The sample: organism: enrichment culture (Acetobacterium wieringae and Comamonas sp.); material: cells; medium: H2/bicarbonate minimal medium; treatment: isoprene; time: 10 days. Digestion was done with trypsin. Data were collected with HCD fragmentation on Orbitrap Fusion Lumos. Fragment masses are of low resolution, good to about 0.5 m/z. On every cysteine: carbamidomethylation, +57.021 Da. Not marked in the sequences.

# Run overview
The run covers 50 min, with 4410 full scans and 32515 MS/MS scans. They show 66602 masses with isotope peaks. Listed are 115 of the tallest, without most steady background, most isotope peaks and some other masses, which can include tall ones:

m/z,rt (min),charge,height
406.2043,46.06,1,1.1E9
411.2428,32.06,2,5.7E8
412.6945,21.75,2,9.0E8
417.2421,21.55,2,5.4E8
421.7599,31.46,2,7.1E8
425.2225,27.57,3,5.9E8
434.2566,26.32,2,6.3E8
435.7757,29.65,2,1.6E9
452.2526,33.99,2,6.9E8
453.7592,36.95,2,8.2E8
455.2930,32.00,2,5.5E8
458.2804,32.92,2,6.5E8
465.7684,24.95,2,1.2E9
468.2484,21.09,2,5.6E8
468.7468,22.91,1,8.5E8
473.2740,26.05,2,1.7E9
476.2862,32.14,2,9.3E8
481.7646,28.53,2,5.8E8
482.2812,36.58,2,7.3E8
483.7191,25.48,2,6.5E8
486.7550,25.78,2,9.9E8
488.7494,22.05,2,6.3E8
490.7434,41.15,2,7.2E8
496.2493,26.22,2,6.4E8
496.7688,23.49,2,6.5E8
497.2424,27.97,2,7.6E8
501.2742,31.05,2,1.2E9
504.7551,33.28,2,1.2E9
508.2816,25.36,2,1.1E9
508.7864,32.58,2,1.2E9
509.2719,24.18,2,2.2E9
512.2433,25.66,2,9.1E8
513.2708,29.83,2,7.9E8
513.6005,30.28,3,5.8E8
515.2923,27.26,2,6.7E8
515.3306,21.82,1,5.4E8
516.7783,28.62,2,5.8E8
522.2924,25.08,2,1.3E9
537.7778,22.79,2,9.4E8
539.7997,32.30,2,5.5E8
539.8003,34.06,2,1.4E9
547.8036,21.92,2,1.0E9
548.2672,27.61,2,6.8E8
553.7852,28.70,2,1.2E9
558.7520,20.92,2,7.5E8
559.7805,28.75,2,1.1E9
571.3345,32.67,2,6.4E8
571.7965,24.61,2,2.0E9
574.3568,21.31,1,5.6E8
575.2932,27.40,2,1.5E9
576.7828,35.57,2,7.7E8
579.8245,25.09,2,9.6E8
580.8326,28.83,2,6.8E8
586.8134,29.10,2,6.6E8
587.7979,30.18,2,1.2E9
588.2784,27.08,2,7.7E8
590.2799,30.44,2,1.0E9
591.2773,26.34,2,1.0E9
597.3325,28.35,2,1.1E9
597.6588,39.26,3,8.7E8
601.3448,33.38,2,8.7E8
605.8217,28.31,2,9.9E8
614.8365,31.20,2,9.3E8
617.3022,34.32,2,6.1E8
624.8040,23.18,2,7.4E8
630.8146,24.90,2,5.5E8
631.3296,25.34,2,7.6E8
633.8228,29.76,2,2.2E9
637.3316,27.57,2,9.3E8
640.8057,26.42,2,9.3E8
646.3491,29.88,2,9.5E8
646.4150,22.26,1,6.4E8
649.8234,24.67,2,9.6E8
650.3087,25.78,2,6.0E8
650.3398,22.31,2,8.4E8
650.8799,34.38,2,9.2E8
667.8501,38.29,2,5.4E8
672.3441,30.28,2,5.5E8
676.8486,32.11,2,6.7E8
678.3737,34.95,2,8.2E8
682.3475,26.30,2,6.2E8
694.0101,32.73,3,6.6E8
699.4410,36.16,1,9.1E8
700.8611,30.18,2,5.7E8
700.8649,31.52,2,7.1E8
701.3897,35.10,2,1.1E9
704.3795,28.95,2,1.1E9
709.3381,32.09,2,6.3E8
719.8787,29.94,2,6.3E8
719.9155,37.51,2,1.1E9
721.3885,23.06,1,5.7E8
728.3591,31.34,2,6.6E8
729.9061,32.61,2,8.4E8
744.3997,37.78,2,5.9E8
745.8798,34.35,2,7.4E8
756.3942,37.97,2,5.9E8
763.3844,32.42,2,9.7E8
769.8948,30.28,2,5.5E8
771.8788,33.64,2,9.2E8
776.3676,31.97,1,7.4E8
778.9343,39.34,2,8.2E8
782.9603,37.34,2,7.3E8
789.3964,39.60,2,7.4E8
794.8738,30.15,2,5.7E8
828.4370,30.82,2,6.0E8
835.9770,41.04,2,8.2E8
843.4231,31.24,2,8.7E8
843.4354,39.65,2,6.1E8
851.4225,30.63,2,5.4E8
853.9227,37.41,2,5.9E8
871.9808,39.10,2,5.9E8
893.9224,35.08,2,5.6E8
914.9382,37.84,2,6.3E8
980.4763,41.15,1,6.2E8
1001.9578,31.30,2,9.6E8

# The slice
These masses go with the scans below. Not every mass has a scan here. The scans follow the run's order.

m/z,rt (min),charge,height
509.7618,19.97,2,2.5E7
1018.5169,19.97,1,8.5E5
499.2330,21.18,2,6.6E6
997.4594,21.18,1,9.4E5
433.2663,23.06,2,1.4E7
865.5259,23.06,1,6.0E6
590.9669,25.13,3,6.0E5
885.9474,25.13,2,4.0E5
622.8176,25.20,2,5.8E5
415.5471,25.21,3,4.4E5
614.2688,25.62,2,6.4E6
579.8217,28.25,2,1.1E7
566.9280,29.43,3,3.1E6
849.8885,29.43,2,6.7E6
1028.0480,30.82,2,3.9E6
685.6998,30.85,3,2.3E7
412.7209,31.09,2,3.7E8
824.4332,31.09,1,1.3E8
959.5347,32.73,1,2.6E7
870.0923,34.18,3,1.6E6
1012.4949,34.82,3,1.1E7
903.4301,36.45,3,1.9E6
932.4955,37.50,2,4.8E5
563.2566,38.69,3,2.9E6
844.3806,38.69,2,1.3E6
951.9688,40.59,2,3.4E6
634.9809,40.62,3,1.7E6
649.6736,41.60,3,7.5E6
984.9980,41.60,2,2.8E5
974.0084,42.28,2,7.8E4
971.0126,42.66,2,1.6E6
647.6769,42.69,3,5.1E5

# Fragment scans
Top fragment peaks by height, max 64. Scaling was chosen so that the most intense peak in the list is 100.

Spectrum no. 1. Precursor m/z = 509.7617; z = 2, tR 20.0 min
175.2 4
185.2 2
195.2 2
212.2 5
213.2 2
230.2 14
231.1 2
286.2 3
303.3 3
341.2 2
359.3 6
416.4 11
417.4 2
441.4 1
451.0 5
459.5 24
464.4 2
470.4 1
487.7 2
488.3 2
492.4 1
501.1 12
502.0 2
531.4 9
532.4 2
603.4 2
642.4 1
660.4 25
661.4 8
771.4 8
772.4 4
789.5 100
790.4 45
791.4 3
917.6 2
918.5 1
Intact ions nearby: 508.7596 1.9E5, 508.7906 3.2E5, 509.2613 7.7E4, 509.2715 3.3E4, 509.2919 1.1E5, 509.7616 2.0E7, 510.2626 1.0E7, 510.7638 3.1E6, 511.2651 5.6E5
Proposed peptides: {"TKEEDIQR": "almost certain, 99%"}
Assignments:
789.5	y_6
790.4	y_6 isotope
660.4	y_5
459.5	y_7^2
230.2	b_2
501.1	parent-H2O^2
416.4	y_3
531.4	y_4
661.4	y_5 isotope
771.4	y_6-H2O
359.3	b_3
212.2	b_2-H2O
175.2	y_1
286.2	y_2-NH3
303.3	y_2
603.4	b_5
532.4	y_4 isotope
341.2	b_3-H2O
488.3	b_4
417.4	y_3 isotope
642.4	y_5-H2O

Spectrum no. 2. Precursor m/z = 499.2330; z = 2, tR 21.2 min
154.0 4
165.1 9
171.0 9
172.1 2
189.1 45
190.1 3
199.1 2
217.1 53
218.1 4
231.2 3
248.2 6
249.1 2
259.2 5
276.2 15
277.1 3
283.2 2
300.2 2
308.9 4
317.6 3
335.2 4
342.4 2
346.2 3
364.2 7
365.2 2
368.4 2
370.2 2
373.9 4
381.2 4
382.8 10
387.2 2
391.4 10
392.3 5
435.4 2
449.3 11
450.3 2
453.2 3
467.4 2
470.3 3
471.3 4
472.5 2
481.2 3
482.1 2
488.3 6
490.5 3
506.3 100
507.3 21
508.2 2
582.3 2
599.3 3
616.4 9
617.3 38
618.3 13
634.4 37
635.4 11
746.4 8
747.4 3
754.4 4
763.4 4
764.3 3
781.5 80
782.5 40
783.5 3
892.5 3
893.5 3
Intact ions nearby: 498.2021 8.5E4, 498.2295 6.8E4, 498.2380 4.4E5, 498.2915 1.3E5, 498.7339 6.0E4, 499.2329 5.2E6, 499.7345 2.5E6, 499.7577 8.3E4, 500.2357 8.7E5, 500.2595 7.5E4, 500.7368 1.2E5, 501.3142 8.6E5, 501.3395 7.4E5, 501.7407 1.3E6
Proposed peptides: {"SEFQGGGSTK": "almost certain, 99%"}
Assignments:
506.3	y_6
781.5	y_8
217.1	b_2
189.1	a_2
782.5	y_8 isotope
617.3	y_7-NH3
634.4	y_7
507.3	y_6 isotope
618.3	y_7-NH3 isotope
635.4	y_7 isotope
449.3	y_5
391.4	y_8^2
616.4	y_7-H2O
364.2	b_3
488.3	y_6-H2O
248.2	y_2
335.2	y_3
763.4	y_8-H2O
892.5	y_9-H2O
231.2	y_2-NH3
346.2	b_3-H2O
365.2	b_3 isotope
450.3	y_5 isotope
199.1	b_2-H2O

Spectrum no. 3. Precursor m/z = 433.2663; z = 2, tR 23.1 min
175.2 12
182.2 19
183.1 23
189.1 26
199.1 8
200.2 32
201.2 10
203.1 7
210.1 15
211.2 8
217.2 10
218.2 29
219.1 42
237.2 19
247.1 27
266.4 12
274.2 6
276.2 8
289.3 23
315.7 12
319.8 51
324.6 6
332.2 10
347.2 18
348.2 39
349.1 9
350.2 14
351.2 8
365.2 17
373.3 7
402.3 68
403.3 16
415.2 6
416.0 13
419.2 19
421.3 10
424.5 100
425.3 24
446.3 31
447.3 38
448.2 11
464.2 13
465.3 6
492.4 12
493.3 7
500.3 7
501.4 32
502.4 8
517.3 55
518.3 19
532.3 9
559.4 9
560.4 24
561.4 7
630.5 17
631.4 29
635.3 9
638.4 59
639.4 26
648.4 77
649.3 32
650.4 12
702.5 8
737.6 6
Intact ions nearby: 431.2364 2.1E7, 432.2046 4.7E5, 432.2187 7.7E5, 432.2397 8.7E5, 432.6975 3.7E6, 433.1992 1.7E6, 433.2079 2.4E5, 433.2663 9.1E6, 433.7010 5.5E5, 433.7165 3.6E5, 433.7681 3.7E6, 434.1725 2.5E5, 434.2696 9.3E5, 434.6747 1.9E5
Proposed peptides: {"QVHVIAAK": "almost certain, 99%"}
Assignments:
424.5	parent-H2O^2
648.4	b_6
402.3	y_4
638.4	y_6
319.8	y_6^2
348.2	b_3-NH3
447.3	b_4-NH3
200.2	a_2
501.4	y_5
649.3	b_6 isotope
446.3	b_4-H2O
218.2	y_2
639.4	y_6 isotope
560.4	b_5-NH3
289.3	y_3
347.2	b_3-H2O
365.2	b_3
630.5	b_6-H2O
403.3	y_4 isotope
210.1	b_2-H2O
464.2	b_4
448.2	b_4-NH3 isotope
559.4	b_5-H2O
502.4	y_5 isotope
702.5	b_7-NH3
561.4	b_5-NH3 isotope
737.6	y_7

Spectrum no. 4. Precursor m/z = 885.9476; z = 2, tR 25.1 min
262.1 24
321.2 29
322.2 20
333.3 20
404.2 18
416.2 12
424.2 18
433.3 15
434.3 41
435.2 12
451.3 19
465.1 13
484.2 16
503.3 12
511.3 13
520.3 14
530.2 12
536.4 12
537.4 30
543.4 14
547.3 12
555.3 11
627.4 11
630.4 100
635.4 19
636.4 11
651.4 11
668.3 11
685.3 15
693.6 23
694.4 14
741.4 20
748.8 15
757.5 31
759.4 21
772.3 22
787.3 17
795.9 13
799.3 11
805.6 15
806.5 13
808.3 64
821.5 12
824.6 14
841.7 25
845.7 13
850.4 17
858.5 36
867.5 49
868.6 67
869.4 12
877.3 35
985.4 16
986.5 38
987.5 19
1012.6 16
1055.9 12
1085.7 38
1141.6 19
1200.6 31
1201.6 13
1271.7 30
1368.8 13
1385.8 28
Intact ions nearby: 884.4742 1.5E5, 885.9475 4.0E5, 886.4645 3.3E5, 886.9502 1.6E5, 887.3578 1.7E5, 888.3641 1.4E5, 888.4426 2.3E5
Proposed peptides: {"GVTQNADVKVEPEAADK": "almost certain, 99%"}
Assignments:
630.4	y_6
808.3	y_15^2
1085.7	y_10
986.5	y_9
858.5	y_8
877.3	parent-H2O^2
757.5	y_14^2
1200.6	y_11
1271.7	y_12
1385.8	y_13
262.1	y_2
693.6	y_13^2
759.4	y_7
741.4	y_7-H2O
333.3	y_3
987.5	y_9 isotope
1141.6	b_11
404.2	y_4
1012.6	b_10
543.4	a_6 or y_10^2
1201.6	y_11 isotope
668.3	b_7-H2O

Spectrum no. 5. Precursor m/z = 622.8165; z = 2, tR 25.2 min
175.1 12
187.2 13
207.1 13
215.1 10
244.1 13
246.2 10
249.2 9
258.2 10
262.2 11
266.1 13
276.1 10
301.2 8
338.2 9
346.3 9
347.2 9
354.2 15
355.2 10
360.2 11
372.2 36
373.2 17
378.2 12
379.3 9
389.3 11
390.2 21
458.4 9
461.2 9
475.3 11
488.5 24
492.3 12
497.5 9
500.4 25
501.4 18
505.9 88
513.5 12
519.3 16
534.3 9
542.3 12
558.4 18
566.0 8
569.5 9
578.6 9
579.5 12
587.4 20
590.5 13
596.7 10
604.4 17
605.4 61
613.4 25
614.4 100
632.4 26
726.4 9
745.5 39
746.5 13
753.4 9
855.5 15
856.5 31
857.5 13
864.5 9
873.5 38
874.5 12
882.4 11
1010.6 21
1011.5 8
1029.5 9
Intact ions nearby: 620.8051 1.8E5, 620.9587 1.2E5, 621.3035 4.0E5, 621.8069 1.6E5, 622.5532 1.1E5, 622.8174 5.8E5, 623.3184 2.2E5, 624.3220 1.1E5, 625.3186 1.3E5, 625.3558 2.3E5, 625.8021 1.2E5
Proposed peptides: {"AYHQLLENEK": "almost certain, 99%"}
Assignments:
505.9	y_8^2
745.5	y_6
873.5	y_7
372.2	b_3
856.5	y_7-NH3
632.4	y_5
500.4	b_4
613.4	b_5
390.2	y_3
1010.6	y_8
587.4	y_9^2
519.3	y_4
354.2	b_3-H2O
855.5	b_7
207.1	a_2
857.5	y_7-NH3 isotope
746.5	y_6 isotope
874.5	y_7 isotope
258.2	y_2-H2O
276.1	y_2
726.4	b_6
1011.5	y_8 isotope

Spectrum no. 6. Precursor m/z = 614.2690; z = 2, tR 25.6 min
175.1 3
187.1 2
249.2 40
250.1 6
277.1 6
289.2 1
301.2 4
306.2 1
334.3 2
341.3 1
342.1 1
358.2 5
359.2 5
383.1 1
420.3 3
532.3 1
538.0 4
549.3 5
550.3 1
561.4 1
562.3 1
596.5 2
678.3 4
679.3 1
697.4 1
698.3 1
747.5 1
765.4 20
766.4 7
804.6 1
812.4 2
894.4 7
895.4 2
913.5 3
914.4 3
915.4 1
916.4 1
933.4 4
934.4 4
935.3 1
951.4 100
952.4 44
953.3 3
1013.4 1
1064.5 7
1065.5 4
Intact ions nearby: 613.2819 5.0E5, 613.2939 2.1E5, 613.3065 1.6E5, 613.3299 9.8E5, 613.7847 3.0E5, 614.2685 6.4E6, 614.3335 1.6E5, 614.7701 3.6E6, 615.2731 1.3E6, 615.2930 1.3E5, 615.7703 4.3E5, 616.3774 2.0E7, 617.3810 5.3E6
Proposed peptides: {"YIGESEENMR": "almost certain, 99%"}
Assignments:
951.4	y_8
952.4	y_8 isotope
249.2	a_2
765.4	y_6
1064.5	y_9
766.4	y_6 isotope
277.1	b_2
549.3	y_4
933.4	y_8-H2O
1065.5	y_9 isotope
678.3	y_5
420.3	y_3
175.1	y_1
334.3	b_3

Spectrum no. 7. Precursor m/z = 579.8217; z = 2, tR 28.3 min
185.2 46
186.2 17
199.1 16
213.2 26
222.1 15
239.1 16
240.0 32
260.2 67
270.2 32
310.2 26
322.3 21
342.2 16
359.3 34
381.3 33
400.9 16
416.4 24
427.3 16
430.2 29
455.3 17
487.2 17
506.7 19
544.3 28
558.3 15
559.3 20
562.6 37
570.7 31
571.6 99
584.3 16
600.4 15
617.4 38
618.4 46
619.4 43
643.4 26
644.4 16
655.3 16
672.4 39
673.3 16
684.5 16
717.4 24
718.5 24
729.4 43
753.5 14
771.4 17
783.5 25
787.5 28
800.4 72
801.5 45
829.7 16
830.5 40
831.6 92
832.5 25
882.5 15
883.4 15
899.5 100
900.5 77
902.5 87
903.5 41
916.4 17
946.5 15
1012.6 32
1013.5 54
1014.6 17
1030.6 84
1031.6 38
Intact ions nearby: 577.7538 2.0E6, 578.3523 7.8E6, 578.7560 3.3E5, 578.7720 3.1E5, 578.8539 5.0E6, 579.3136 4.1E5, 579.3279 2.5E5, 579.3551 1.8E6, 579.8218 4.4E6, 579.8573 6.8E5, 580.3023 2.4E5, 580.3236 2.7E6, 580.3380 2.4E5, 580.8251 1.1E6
Proposed peptides: {"KQDDIEAVIK": "almost certain, 99%"}
Assignments:
899.5	b_8
902.5	y_8
1030.6	y_9
800.4	b_7
260.2	y_2
801.5	b_7 isotope
729.4	b_6
903.5	y_8 isotope
672.4	y_6
1031.6	y_9 isotope
359.3	y_3
1012.6	b_9
570.7	parent-H2O^2
430.2	y_4
787.5	y_7
559.3	y_5
487.2	b_4
239.1	b_2-H2O
673.3	y_6 isotope
882.5	b_8-NH3
600.4	b_5

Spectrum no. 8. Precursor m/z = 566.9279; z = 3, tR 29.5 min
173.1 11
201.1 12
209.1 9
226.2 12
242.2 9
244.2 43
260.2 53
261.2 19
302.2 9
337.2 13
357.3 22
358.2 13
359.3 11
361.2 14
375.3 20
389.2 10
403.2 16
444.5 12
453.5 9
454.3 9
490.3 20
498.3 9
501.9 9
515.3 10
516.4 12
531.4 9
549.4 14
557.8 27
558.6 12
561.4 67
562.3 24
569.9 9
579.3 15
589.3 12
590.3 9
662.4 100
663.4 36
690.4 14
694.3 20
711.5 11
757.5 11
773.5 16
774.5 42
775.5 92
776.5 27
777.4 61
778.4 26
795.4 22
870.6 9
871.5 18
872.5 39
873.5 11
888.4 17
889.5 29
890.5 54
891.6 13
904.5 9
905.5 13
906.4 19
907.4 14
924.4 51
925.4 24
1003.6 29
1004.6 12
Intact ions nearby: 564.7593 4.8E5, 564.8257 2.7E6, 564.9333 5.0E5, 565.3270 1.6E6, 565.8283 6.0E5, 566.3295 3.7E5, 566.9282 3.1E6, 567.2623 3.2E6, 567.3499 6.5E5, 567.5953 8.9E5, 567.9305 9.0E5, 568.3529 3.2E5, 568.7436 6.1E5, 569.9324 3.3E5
Proposed peptides: {"N(deam)GYKDDTELTADDLK": "highly likely, 90%"}
Assignments:
662.4	y_6
775.5	y_7
561.4	y_5
260.2	y_2
924.4	b_8
663.4	y_6 isotope
776.5	y_7 isotope
925.4	b_8 isotope
562.3	y_5 isotope
795.4	b_7
357.3	y_3-H2O
490.3	y_4
694.3	b_6
375.3	y_3
906.4	b_8-H2O
579.3	b_5
907.4	b_8-H2O isotope
711.5	b_13-H2O^2
173.1	b_2
904.5	y_8
569.9	b_10^2

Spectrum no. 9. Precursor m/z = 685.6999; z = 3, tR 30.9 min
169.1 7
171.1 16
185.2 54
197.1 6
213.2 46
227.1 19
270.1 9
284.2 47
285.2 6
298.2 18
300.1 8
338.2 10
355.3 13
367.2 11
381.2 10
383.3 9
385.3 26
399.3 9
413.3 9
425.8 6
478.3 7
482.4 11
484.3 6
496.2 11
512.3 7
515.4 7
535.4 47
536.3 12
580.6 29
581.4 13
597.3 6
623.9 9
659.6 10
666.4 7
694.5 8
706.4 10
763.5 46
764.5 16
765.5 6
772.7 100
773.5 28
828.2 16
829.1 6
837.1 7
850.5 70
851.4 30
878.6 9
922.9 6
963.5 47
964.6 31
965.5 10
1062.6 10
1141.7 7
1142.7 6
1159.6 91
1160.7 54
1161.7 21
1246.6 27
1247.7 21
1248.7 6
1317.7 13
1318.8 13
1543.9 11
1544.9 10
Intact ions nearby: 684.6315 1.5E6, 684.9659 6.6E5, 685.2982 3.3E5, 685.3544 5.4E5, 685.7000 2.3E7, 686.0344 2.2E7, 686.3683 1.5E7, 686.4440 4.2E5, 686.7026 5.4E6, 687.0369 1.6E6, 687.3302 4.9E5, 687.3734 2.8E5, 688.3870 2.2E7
Proposed peptides: {"IVAVEPEASPVLSGGNPGPHK": "almost certain, 99%"}
Assignments:
772.7	y_16^2
1159.6	y_12
850.5	y_9
1160.7	y_12 isotope
185.2	a_2
284.2	y_2 or b_3
963.5	y_10
535.4	y_5
213.2	b_2
763.5	y_8
964.6	y_10 isotope
851.4	y_9 isotope
580.6	y_12^2
1246.6	y_13
1247.7	y_13 isotope
764.5	y_8 isotope
1317.7	y_14
1318.8	y_14 isotope
355.3	a_4 or y_11^3
536.3	y_5 isotope
482.4	y_10^2
1543.9	y_16
706.4	y_7
659.6	y_14^2
381.2	y_3
1544.9	y_16 isotope
1062.6	y_11
623.9	y_13^2
383.3	b_4
515.4	y_16^3
837.1	y_17^2
666.4	b_14-H2O^2
1141.7	y_12-H2O
512.3	b_5
425.8	y_9^2
484.3	a_5

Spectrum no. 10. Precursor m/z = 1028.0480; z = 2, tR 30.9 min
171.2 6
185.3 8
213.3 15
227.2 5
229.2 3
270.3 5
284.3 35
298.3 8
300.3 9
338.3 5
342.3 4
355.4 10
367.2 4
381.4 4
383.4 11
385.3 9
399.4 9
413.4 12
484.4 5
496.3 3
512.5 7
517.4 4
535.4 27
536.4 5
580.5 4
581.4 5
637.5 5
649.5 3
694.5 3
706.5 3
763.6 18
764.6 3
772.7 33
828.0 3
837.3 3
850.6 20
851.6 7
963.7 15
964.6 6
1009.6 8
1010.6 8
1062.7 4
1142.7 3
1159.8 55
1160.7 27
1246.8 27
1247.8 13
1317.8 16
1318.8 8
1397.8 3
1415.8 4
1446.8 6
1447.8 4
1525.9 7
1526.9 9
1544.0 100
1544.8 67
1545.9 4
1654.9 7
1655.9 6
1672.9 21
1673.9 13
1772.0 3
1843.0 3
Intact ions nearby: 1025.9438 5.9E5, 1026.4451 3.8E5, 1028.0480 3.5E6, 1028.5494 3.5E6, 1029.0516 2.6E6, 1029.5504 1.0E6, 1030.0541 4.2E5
Same neutral mass as scan 9, at another charge and at about the same time. The peaks in common include that scan's y_10, y_11, y_12, y_12^2, y_13, y_14, y_16 and y_16^2.
Proposed peptides: {"IVAVEPEASPVLSGGNPGPHK": "almost certain, 99%"}
Assignments:
1544.0	y_16
1544.8	y_16 isotope
1159.8	y_12
284.3	y_2 or b_3
772.7	y_16^2
535.4	y_5
1246.8	y_13
1160.7	y_12 isotope
1672.9	y_17
850.6	y_9
763.6	y_8
1317.8	y_14
213.3	b_2
963.7	y_10
1673.9	y_17 isotope
1247.8	y_13 isotope
383.4	b_4
355.4	a_4
1526.9	y_16-NH3
1318.8	y_14 isotope
185.3	a_2
1654.9	y_17-H2O
512.5	b_5
1525.9	y_16-H2O
851.6	y_9 isotope
964.6	y_10 isotope
1446.8	y_15
536.4	y_5 isotope
484.4	a_5
581.4	a_6
580.5	y_12^2
1447.8	y_15 isotope
381.4	y_3
1062.7	y_11
517.4	y_5-H2O
764.6	y_8 isotope
1142.7	y_12-NH3
1843.0	y_19
649.5	y_6
706.5	y_7
828.0	y_17-H2O^2

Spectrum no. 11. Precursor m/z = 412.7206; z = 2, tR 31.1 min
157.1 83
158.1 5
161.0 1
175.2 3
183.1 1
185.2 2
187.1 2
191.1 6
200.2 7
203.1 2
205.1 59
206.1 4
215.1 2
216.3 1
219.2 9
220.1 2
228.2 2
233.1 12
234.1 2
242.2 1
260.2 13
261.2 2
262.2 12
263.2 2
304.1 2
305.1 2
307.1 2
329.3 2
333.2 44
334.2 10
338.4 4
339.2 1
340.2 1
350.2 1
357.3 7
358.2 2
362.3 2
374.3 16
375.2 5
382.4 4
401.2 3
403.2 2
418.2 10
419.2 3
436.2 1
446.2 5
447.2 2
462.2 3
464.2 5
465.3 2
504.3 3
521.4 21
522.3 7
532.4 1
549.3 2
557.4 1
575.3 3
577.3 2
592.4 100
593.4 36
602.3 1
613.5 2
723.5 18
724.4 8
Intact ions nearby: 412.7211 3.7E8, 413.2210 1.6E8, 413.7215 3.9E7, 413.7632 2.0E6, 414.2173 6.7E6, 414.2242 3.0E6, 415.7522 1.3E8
Proposed peptides: {"TMAFNIK": "almost certain, 98%"}
Assignments:
592.4	y_5
205.1	a_2
593.4	y_5 isotope
521.4	y_4
723.5	y_6
374.3	y_3
260.2	y_2
233.1	b_2
724.4	y_6 isotope
357.3	y_3-NH3
522.3	y_4 isotope
375.2	y_3 isotope
504.3	y_4-NH3
575.3	y_5-NH3
215.1	b_2-H2O
304.1	b_3
358.2	y_3-NH3 isotope

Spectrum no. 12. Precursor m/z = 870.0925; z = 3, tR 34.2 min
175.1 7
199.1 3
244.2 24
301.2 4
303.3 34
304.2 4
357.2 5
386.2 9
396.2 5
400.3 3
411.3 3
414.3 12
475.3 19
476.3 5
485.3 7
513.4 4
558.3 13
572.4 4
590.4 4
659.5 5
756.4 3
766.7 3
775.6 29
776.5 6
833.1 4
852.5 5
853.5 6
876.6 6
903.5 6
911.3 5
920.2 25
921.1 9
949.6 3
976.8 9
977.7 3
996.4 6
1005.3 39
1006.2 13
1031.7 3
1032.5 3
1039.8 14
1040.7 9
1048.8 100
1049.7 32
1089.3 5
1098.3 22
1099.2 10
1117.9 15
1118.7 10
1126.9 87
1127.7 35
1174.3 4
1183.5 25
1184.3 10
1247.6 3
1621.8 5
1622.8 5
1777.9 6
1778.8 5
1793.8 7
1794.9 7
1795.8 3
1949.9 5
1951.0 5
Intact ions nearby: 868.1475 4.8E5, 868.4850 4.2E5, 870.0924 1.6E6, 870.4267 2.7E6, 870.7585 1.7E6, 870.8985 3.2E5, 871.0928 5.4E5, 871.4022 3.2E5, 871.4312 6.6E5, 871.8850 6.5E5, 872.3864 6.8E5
Proposed peptides: {"SGVLGVSGISSDFRDVEGAANN(deam)GDKR": "highly likely, 90%"}
Assignments:
1048.8	y_20^2
1126.9	y_22^2
1005.3	y_19^2
303.3	y_2
775.6	y_14^2
1183.5	y_23^2
920.2	y_17^2
244.2	b_3
1098.3	y_21^2
475.3	y_4
1117.9	y_22-H2O^2
1039.8	y_20-H2O^2 or y_20-NH3^2
414.3	b_5
976.8	y_18^2
485.3	a_6
175.1	y_1
876.6	y_16^2
903.5	y_9
853.5	b_17^2
396.2	b_5-H2O
476.3	y_4 isotope
357.2	b_4
513.4	b_6
1174.3	y_23-H2O^2
590.4	y_5
833.1	y_15^2
400.3	y_3-H2O
1032.5	y_10
1031.7	a_12

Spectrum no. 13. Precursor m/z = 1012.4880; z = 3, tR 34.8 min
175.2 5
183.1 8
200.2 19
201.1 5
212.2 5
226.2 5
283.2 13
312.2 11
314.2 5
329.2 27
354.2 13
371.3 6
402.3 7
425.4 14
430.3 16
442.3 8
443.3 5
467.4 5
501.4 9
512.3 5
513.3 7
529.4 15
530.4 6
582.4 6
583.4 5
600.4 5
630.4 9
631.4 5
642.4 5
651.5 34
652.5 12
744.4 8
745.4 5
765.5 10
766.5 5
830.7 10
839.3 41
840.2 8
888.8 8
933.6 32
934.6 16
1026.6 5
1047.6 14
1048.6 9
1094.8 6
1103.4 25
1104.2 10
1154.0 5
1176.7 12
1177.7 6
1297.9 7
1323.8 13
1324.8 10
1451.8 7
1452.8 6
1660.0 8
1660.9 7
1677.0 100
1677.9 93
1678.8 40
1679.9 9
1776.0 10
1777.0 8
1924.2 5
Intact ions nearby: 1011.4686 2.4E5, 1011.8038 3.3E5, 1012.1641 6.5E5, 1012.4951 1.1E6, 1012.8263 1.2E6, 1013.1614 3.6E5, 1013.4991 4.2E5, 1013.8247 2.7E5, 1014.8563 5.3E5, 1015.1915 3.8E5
Proposed peptides: {"AQELAESTPNAFVPQ(deam)QFENPANPEIHR": "about even, 40%", "AQELAESTPNAFVPQQ(deam)FENPANPEIHR": "less likely, 35%", "AQELAESTPNAFVPQQFEN(deam)PANPEIHR": "less likely, 10%", "AQELAESTPN(deam)AFVPQQFENPANPEIHR": "less likely, 5%"}
These differ only in where the modification sits.
Assignments for the first candidate:
839.3	y_14^2
651.5	y_5
933.6	y_8
329.2	b_3
1103.4	y_19^2
200.2	b_2
934.6	y_8 isotope
425.4	y_3
1047.6	y_9
1323.8	y_11
652.5	y_5 isotope
1176.7	y_10
312.2	y_2
1324.8	y_11 isotope
765.5	y_6
830.7	y_14-H2O^2
630.4	b_12^2
1048.6	y_9 isotope
1660.0	y_14-H2O
183.1	b_2-NH3
442.3	b_4
513.3	b_5
1297.9	y_23^2
1660.9	y_14-H2O isotope
1451.8	y_12
1177.7	y_10 isotope
1452.8	y_12 isotope
642.4	b_6
467.4	y_8^2
1924.2	y_16
766.5	y_6 isotope
175.2	y_1

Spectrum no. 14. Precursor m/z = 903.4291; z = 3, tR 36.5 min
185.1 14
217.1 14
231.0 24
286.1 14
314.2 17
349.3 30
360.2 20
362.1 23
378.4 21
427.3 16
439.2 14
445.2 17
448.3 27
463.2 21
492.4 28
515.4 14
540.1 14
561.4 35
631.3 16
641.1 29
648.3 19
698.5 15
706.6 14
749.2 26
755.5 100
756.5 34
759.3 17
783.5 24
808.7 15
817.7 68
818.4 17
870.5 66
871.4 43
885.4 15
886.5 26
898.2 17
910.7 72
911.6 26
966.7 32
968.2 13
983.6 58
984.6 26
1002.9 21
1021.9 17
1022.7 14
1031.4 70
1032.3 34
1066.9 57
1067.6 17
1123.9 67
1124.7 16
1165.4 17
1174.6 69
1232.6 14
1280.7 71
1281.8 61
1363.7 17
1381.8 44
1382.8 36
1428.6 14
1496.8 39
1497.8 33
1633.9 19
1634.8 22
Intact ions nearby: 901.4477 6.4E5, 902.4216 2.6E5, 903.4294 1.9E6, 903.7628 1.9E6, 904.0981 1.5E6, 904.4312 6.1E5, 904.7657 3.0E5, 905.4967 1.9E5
Proposed peptides: {"DDMTNAGAIWHDTPSIIDGHIVSSR": "almost certain, 99%"}
Assignments:
755.5	y_7
910.7	y_16^2
1280.7	y_12
1031.4	y_19^2
1174.6	y_22^2
817.7	y_15^2
1123.9	y_21^2
870.5	y_8
1281.8	y_12 isotope
983.6	y_9
1066.9	y_20^2
1381.8	y_13
871.4	y_8 isotope
1496.8	y_14
1382.8	y_13 isotope
561.4	y_5
756.5	y_7 isotope
1497.8	y_14 isotope
349.3	y_3
641.1	y_12^2
492.4	y_9^2
448.3	y_4
749.2	y_14^2
984.6	y_9 isotope
231.0	b_2
783.5	y_22^3
362.1	b_3
1634.8	y_15 isotope
463.2	b_4
378.4	y_7^2
1002.9	y_18^2
648.3	b_6
1633.9	y_15
445.2	b_4-H2O
759.3	b_8-NH3
1165.4	y_22-H2O^2
631.3	b_6-NH3
808.7	y_15-H2O^2
698.5	y_6
1428.6	b_13

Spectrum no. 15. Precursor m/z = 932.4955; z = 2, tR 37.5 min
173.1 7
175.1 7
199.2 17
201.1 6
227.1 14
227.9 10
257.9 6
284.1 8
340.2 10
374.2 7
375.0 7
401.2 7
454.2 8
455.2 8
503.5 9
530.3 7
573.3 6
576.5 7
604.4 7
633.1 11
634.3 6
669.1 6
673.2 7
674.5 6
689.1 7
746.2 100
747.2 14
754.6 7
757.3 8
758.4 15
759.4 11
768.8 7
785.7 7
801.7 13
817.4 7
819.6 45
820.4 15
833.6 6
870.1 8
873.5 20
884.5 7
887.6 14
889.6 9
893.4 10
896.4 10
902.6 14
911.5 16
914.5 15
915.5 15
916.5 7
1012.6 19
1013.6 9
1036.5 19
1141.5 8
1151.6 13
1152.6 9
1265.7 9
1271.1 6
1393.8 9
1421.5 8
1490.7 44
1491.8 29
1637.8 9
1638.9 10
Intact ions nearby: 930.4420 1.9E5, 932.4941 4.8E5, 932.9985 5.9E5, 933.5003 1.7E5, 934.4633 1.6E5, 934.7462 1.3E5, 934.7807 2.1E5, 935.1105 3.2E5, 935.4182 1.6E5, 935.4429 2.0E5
Proposed peptides: {"LIFPEIDYDKVEQVR": "almost certain, 99%"}
Assignments:
746.2	y_12^2
819.6	y_13^2
1490.7	y_12
1491.8	y_12 isotope
873.5	y_7
1036.5	y_8
199.2	a_2
758.4	y_6
227.1	b_2
1151.6	y_9
633.1	y_10^2
1638.9	y_13 isotope
1393.8	y_11
1152.6	y_9 isotope
1637.8	y_13
576.5	y_9^2
374.2	b_3
175.1	y_1

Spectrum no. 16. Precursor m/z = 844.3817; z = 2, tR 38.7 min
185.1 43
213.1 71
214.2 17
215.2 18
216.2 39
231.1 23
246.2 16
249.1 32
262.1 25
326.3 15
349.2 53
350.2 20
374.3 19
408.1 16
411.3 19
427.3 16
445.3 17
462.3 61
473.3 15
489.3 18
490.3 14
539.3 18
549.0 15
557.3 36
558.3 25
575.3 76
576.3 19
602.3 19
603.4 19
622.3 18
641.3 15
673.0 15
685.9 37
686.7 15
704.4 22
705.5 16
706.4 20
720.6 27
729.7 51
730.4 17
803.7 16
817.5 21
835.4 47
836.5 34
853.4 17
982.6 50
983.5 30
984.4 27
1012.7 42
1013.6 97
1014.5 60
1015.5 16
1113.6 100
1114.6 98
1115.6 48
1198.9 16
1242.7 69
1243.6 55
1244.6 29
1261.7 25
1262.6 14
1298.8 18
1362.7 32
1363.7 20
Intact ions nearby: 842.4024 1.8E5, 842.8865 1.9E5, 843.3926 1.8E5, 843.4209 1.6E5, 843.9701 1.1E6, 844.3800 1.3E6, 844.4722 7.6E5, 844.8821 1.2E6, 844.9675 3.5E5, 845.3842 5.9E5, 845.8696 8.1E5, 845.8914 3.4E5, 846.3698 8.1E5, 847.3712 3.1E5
Proposed peptides: {"DDSKEMFMEILSDK": "almost certain, 99%"}
Assignments:
1113.6	y_9
575.3	b_5 or y_5
213.1	b_2-H2O
1242.7	y_10
462.3	y_4
1243.6	y_10 isotope
349.2	y_3
729.7	y_12^2
982.6	y_8
685.9	y_11^2
983.5	y_8 isotope
262.1	y_2
231.1	b_2
704.4	y_6
817.5	y_7-H2O
706.4	b_6
445.3	y_4-NH3
853.4	b_7
427.3	b_7^2

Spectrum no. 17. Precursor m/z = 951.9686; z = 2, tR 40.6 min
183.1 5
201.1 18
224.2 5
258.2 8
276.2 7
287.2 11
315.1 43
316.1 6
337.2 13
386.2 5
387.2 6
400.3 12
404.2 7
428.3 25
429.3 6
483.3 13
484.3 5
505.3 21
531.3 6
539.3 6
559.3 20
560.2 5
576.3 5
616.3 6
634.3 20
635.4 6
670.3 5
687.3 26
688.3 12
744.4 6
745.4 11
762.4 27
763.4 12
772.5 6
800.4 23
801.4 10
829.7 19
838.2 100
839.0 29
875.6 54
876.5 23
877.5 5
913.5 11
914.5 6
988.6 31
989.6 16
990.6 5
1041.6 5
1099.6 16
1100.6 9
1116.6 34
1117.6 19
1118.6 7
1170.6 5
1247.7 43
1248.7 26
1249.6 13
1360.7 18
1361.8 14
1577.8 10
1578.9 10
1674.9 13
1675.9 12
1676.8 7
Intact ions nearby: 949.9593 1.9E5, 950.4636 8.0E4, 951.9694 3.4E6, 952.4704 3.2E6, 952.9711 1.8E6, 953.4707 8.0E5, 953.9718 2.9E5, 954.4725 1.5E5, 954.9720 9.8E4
Proposed peptides: {"EVPGCLMQILQETQEK": "almost certain, 99%"}
Assignments:
838.2	y_14^2
875.6	y_7
1247.7	y_10
1116.6	y_9
988.6	y_8
762.4	y_6
1248.7	y_10 isotope
876.5	y_7 isotope
505.3	y_4
634.3	y_5
1117.6	y_9 isotope
1360.7	y_11
201.1	a_2
989.6	y_8 isotope
1099.6	y_9-NH3
1361.8	y_11 isotope
1674.9	y_14
1675.9	y_14 isotope
763.4	y_6 isotope
745.4	y_6-NH3
1578.9	y_13 isotope
1577.8	y_13
1100.6	y_9-NH3 isotope
258.2	y_2-H2O
276.2	y_2
404.2	y_3
387.2	y_3-NH3
744.4	y_6-H2O
616.3	y_5-H2O
635.4	y_5 isotope
386.2	y_3-H2O

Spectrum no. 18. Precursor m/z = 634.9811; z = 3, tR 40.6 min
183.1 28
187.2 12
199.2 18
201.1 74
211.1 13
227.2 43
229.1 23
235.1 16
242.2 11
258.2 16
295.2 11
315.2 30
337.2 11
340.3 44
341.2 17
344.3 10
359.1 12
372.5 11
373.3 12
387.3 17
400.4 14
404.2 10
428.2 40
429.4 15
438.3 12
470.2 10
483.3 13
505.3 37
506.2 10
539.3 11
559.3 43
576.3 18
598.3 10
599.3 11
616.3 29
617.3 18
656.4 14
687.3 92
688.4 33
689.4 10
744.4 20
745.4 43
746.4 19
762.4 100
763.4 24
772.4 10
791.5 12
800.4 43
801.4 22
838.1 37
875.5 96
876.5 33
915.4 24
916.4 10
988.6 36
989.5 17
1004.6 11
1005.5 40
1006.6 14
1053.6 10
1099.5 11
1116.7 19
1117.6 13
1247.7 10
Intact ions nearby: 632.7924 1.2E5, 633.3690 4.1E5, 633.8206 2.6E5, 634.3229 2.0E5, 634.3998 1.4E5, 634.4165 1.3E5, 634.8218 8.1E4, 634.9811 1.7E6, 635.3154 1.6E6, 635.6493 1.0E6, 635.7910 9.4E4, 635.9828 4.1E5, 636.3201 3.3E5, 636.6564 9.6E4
Same neutral mass as scan 17, at another charge and at about the same time. The peaks in common include that scan's y_3, y_4, y_6, y_7, y_8, y_9, y_10 and y_14^2.
Proposed peptides: {"EVPGCLMQILQETQEK": "almost certain, 99%"}
Assignments:
762.4	y_6
875.5	y_7
201.1	a_2
745.4	y_6-NH3
559.3	y_9^2
838.1	y_14^2
505.3	y_4
988.6	y_8
876.5	y_7 isotope
616.3	y_5-H2O
915.4	b_8
763.4	y_6 isotope
229.1	b_2
744.4	y_6-H2O
746.4	y_6-NH3 isotope
1116.7	y_9
989.5	y_8 isotope
387.3	y_3-NH3
258.2	y_2-H2O
656.4	b_6
1117.6	y_9 isotope
211.1	b_2-H2O
438.3	y_7^2
404.2	y_3
916.4	b_8 isotope
1247.7	y_10
506.2	y_4 isotope

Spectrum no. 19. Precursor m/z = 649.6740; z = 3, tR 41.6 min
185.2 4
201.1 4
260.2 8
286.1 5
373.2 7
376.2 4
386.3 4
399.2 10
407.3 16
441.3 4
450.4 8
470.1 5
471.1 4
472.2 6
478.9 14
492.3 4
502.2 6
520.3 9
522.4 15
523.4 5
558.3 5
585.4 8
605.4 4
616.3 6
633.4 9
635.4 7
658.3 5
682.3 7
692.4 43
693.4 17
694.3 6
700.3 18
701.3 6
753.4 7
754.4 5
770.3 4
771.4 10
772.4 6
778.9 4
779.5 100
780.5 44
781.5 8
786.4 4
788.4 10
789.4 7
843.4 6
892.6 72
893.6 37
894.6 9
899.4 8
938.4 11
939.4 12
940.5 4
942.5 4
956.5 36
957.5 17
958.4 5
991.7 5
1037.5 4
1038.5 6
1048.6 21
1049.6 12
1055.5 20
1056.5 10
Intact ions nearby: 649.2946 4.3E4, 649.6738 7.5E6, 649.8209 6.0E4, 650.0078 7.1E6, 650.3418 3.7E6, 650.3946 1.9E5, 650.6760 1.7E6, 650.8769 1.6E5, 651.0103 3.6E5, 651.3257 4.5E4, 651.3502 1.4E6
Proposed peptides: {"LGIDGEDAQGVISGIDFLK": "almost certain, 99%"}
Assignments:
779.5	y_7
892.6	y_8
780.5	y_7 isotope
692.4	y_6
893.6	y_8 isotope
956.5	b_10
1048.6	y_10
1055.5	b_11
700.3	b_7
957.5	b_10 isotope
693.4	y_6 isotope
407.3	y_3
522.4	y_4
478.9	b_10^2
1049.6	y_10 isotope
939.4	b_10-NH3
938.4	b_10-H2O
771.4	b_8
399.2	b_4
1056.5	b_11 isotope
450.4	b_9^2
585.4	b_6
899.4	b_9
260.2	y_2
753.4	b_8-H2O
635.4	y_5
772.4	b_8 isotope
701.3	b_7 isotope
1038.5	b_11-NH3
523.4	y_4 isotope
991.7	y_9
1037.5	b_11-H2O
441.3	b_9-H2O^2
940.5	b_10-NH3 isotope

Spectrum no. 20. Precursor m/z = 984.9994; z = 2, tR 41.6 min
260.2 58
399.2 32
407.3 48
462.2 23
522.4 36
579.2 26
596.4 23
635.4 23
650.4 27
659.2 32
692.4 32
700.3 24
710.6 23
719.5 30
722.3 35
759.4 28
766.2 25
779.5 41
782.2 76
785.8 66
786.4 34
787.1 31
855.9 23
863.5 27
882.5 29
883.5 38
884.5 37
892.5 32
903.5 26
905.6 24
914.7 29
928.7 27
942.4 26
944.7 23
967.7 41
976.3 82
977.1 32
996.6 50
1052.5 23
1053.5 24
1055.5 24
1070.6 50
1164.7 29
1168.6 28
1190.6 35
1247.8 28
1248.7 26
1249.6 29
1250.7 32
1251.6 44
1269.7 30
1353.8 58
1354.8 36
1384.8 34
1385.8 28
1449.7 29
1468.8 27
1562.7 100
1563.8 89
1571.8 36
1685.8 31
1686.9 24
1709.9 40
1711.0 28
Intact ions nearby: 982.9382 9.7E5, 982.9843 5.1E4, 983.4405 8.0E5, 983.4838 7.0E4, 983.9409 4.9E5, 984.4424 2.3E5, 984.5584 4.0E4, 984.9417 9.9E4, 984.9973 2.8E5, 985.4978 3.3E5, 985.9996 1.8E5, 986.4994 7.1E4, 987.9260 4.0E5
Proposed peptides: no peptide assigned

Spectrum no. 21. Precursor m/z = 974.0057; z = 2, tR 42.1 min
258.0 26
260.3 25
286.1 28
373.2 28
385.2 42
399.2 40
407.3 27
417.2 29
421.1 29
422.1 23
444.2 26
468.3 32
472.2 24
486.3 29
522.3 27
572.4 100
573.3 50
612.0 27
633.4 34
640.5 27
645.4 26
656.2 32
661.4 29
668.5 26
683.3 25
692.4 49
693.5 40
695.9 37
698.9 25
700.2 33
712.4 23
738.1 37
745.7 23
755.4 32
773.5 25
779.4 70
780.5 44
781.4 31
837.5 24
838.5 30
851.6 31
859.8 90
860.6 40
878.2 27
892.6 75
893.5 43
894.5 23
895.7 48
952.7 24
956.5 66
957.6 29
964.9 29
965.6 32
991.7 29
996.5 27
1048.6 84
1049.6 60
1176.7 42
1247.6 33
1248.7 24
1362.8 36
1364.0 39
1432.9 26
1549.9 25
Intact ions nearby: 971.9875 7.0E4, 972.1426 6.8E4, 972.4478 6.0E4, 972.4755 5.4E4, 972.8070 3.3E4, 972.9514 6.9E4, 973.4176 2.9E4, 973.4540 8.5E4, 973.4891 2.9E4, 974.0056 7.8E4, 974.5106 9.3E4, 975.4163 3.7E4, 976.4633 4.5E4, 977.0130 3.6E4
The same neutral mass as scan 19, at another charge and at about the same time. Shared peaks include that scan's y_2, y_3, y_4, y_6, y_7, y_8, y_9 and y_10.
Proposed peptides: {"LGIDGEDAQGVISGIDFLK": "almost certain, 99%"}
Assignments:
1048.6	y_10
892.6	y_8
779.4	y_7
956.5	b_10
1049.6	y_10 isotope
692.4	y_6
780.5	y_7 isotope
893.5	y_8 isotope
1176.7	y_11
399.2	b_4
1362.8	y_13
1247.6	y_12
700.2	b_7
964.9	parent-H2O^2
991.7	y_9
957.6	b_10 isotope
522.3	y_4
407.3	y_3
260.3	y_2
1248.7	y_12 isotope

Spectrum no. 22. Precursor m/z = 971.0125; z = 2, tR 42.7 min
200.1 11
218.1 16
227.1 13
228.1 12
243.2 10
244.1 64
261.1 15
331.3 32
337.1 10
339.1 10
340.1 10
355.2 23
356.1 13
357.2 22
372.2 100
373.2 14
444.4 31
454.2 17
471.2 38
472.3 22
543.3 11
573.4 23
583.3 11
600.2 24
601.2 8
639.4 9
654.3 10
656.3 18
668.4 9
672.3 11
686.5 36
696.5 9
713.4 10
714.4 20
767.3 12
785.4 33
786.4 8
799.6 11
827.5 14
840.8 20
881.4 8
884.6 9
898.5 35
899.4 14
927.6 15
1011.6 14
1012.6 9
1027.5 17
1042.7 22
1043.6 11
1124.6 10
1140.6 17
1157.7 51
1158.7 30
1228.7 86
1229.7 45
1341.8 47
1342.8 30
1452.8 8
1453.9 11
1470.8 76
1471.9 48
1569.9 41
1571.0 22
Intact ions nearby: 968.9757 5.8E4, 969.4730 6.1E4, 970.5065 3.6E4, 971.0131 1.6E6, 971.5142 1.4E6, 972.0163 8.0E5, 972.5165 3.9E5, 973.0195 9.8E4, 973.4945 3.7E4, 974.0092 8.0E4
Proposed peptides: {"DQQVELADDQILEIIAK": "almost certain, 99%"}
Assignments:
372.2	b_3
1228.7	y_11
1470.8	y_13
244.1	b_2
1157.7	y_10
1471.9	y_13 isotope
1341.8	y_12
1229.7	y_11 isotope
1569.9	y_14
471.2	b_4
686.5	y_6
785.4	y_14^2
331.3	y_3
444.4	y_4
1342.8	y_12 isotope
1158.7	y_10 isotope
600.2	b_5
355.2	b_3-NH3
573.4	y_5
1571.0	y_14 isotope
1042.7	y_9
454.2	b_4-NH3
218.1	y_2
927.6	y_8
373.2	b_3 isotope
227.1	b_2-NH3
767.3	b_7-NH3
583.3	b_5-NH3
1043.6	y_9 isotope
200.1	y_2-H2O
799.6	y_7
1453.9	y_13-NH3
1124.6	b_10-H2O
713.4	b_6
668.4	y_6-H2O
696.5	b_6-NH3
881.4	b_8-H2O
1452.8	y_13-H2O
601.2	b_5 isotope

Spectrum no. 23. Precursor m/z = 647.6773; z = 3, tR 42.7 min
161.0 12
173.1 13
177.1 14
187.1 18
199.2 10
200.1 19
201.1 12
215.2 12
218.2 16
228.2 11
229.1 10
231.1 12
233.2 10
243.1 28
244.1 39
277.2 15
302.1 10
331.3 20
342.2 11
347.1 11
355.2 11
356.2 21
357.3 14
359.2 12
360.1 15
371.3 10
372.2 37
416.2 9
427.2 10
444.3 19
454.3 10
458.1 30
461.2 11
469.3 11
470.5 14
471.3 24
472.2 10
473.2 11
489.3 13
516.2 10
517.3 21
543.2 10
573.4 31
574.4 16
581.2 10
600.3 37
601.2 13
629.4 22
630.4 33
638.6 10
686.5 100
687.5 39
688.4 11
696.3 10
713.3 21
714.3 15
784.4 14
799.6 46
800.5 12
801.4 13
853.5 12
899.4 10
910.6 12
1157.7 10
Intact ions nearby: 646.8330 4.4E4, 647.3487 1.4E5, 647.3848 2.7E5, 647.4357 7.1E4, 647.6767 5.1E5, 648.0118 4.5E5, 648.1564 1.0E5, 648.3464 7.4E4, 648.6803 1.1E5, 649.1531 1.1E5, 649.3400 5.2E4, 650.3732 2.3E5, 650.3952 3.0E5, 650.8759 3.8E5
The same neutral mass as scan 22, at another charge and at about the same time. Shared peaks include scan 22's b_6, y_2, y_3, y_4, y_5, y_6, y_7 and y_10.
Proposed peptides: {"DQQVELADDQILEIIAK": "almost certain, 99%"}
Assignments:
686.5	y_6
799.6	y_7
244.1	b_2
687.5	y_6 isotope
372.2	b_3
600.3	b_5
573.4	y_5
471.3	b_4
713.3	b_6
331.3	y_3
444.3	y_4
200.1	y_2-H2O
218.2	y_2
784.4	b_7
601.2	b_5 isotope
910.6	y_8-NH3
800.5	y_7 isotope
853.5	b_15-H2O^2
355.2	b_3-NH3
1157.7	y_10
472.2	b_4 isotope
899.4	b_8
696.3	b_6-NH3

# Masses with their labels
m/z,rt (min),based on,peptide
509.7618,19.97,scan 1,TKEEDIQR
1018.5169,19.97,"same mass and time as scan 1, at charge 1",TKEEDIQR
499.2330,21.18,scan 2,SEFQGGGSTK
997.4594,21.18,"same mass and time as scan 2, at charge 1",SEFQGGGSTK
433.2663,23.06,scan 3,QVHVIAAK
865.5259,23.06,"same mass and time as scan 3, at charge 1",QVHVIAAK
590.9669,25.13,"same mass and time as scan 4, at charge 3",GVTQNADVKVEPEAADK
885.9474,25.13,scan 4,GVTQNADVKVEPEAADK
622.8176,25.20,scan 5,AYHQLLENEK
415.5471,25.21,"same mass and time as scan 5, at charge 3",AYHQLLENEK
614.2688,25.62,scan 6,YIGESEENMR
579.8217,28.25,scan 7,KQDDIEAVIK
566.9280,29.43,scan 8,N(deam)GYKDDTELTADDLK
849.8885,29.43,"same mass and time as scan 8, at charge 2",N(deam)GYKDDTELTADDLK
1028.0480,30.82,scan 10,IVAVEPEASPVLSGGNPGPHK
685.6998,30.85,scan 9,IVAVEPEASPVLSGGNPGPHK
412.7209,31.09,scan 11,TMAFNIK
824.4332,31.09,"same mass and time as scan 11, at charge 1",TMAFNIK
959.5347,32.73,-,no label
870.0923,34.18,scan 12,SGVLGVSGISSDFRDVEGAANN(deam)GDKR
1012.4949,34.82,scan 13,AQELAESTPNAFVPQ(deam)QFENPANPEIHR (site uncertain)
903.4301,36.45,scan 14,DDMTNAGAIWHDTPSIIDGHIVSSR
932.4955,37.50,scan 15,LIFPEIDYDKVEQVR
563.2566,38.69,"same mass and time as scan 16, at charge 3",DDSKEMFMEILSDK
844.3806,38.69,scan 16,DDSKEMFMEILSDK
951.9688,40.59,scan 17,EVPGCLMQILQETQEK
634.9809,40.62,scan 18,EVPGCLMQILQETQEK
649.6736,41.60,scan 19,LGIDGEDAQGVISGIDFLK
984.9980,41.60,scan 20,no label
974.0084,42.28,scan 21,LGIDGEDAQGVISGIDFLK
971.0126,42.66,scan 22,DQQVELADDQILEIIAK
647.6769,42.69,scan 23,DQQVELADDQILEIIAK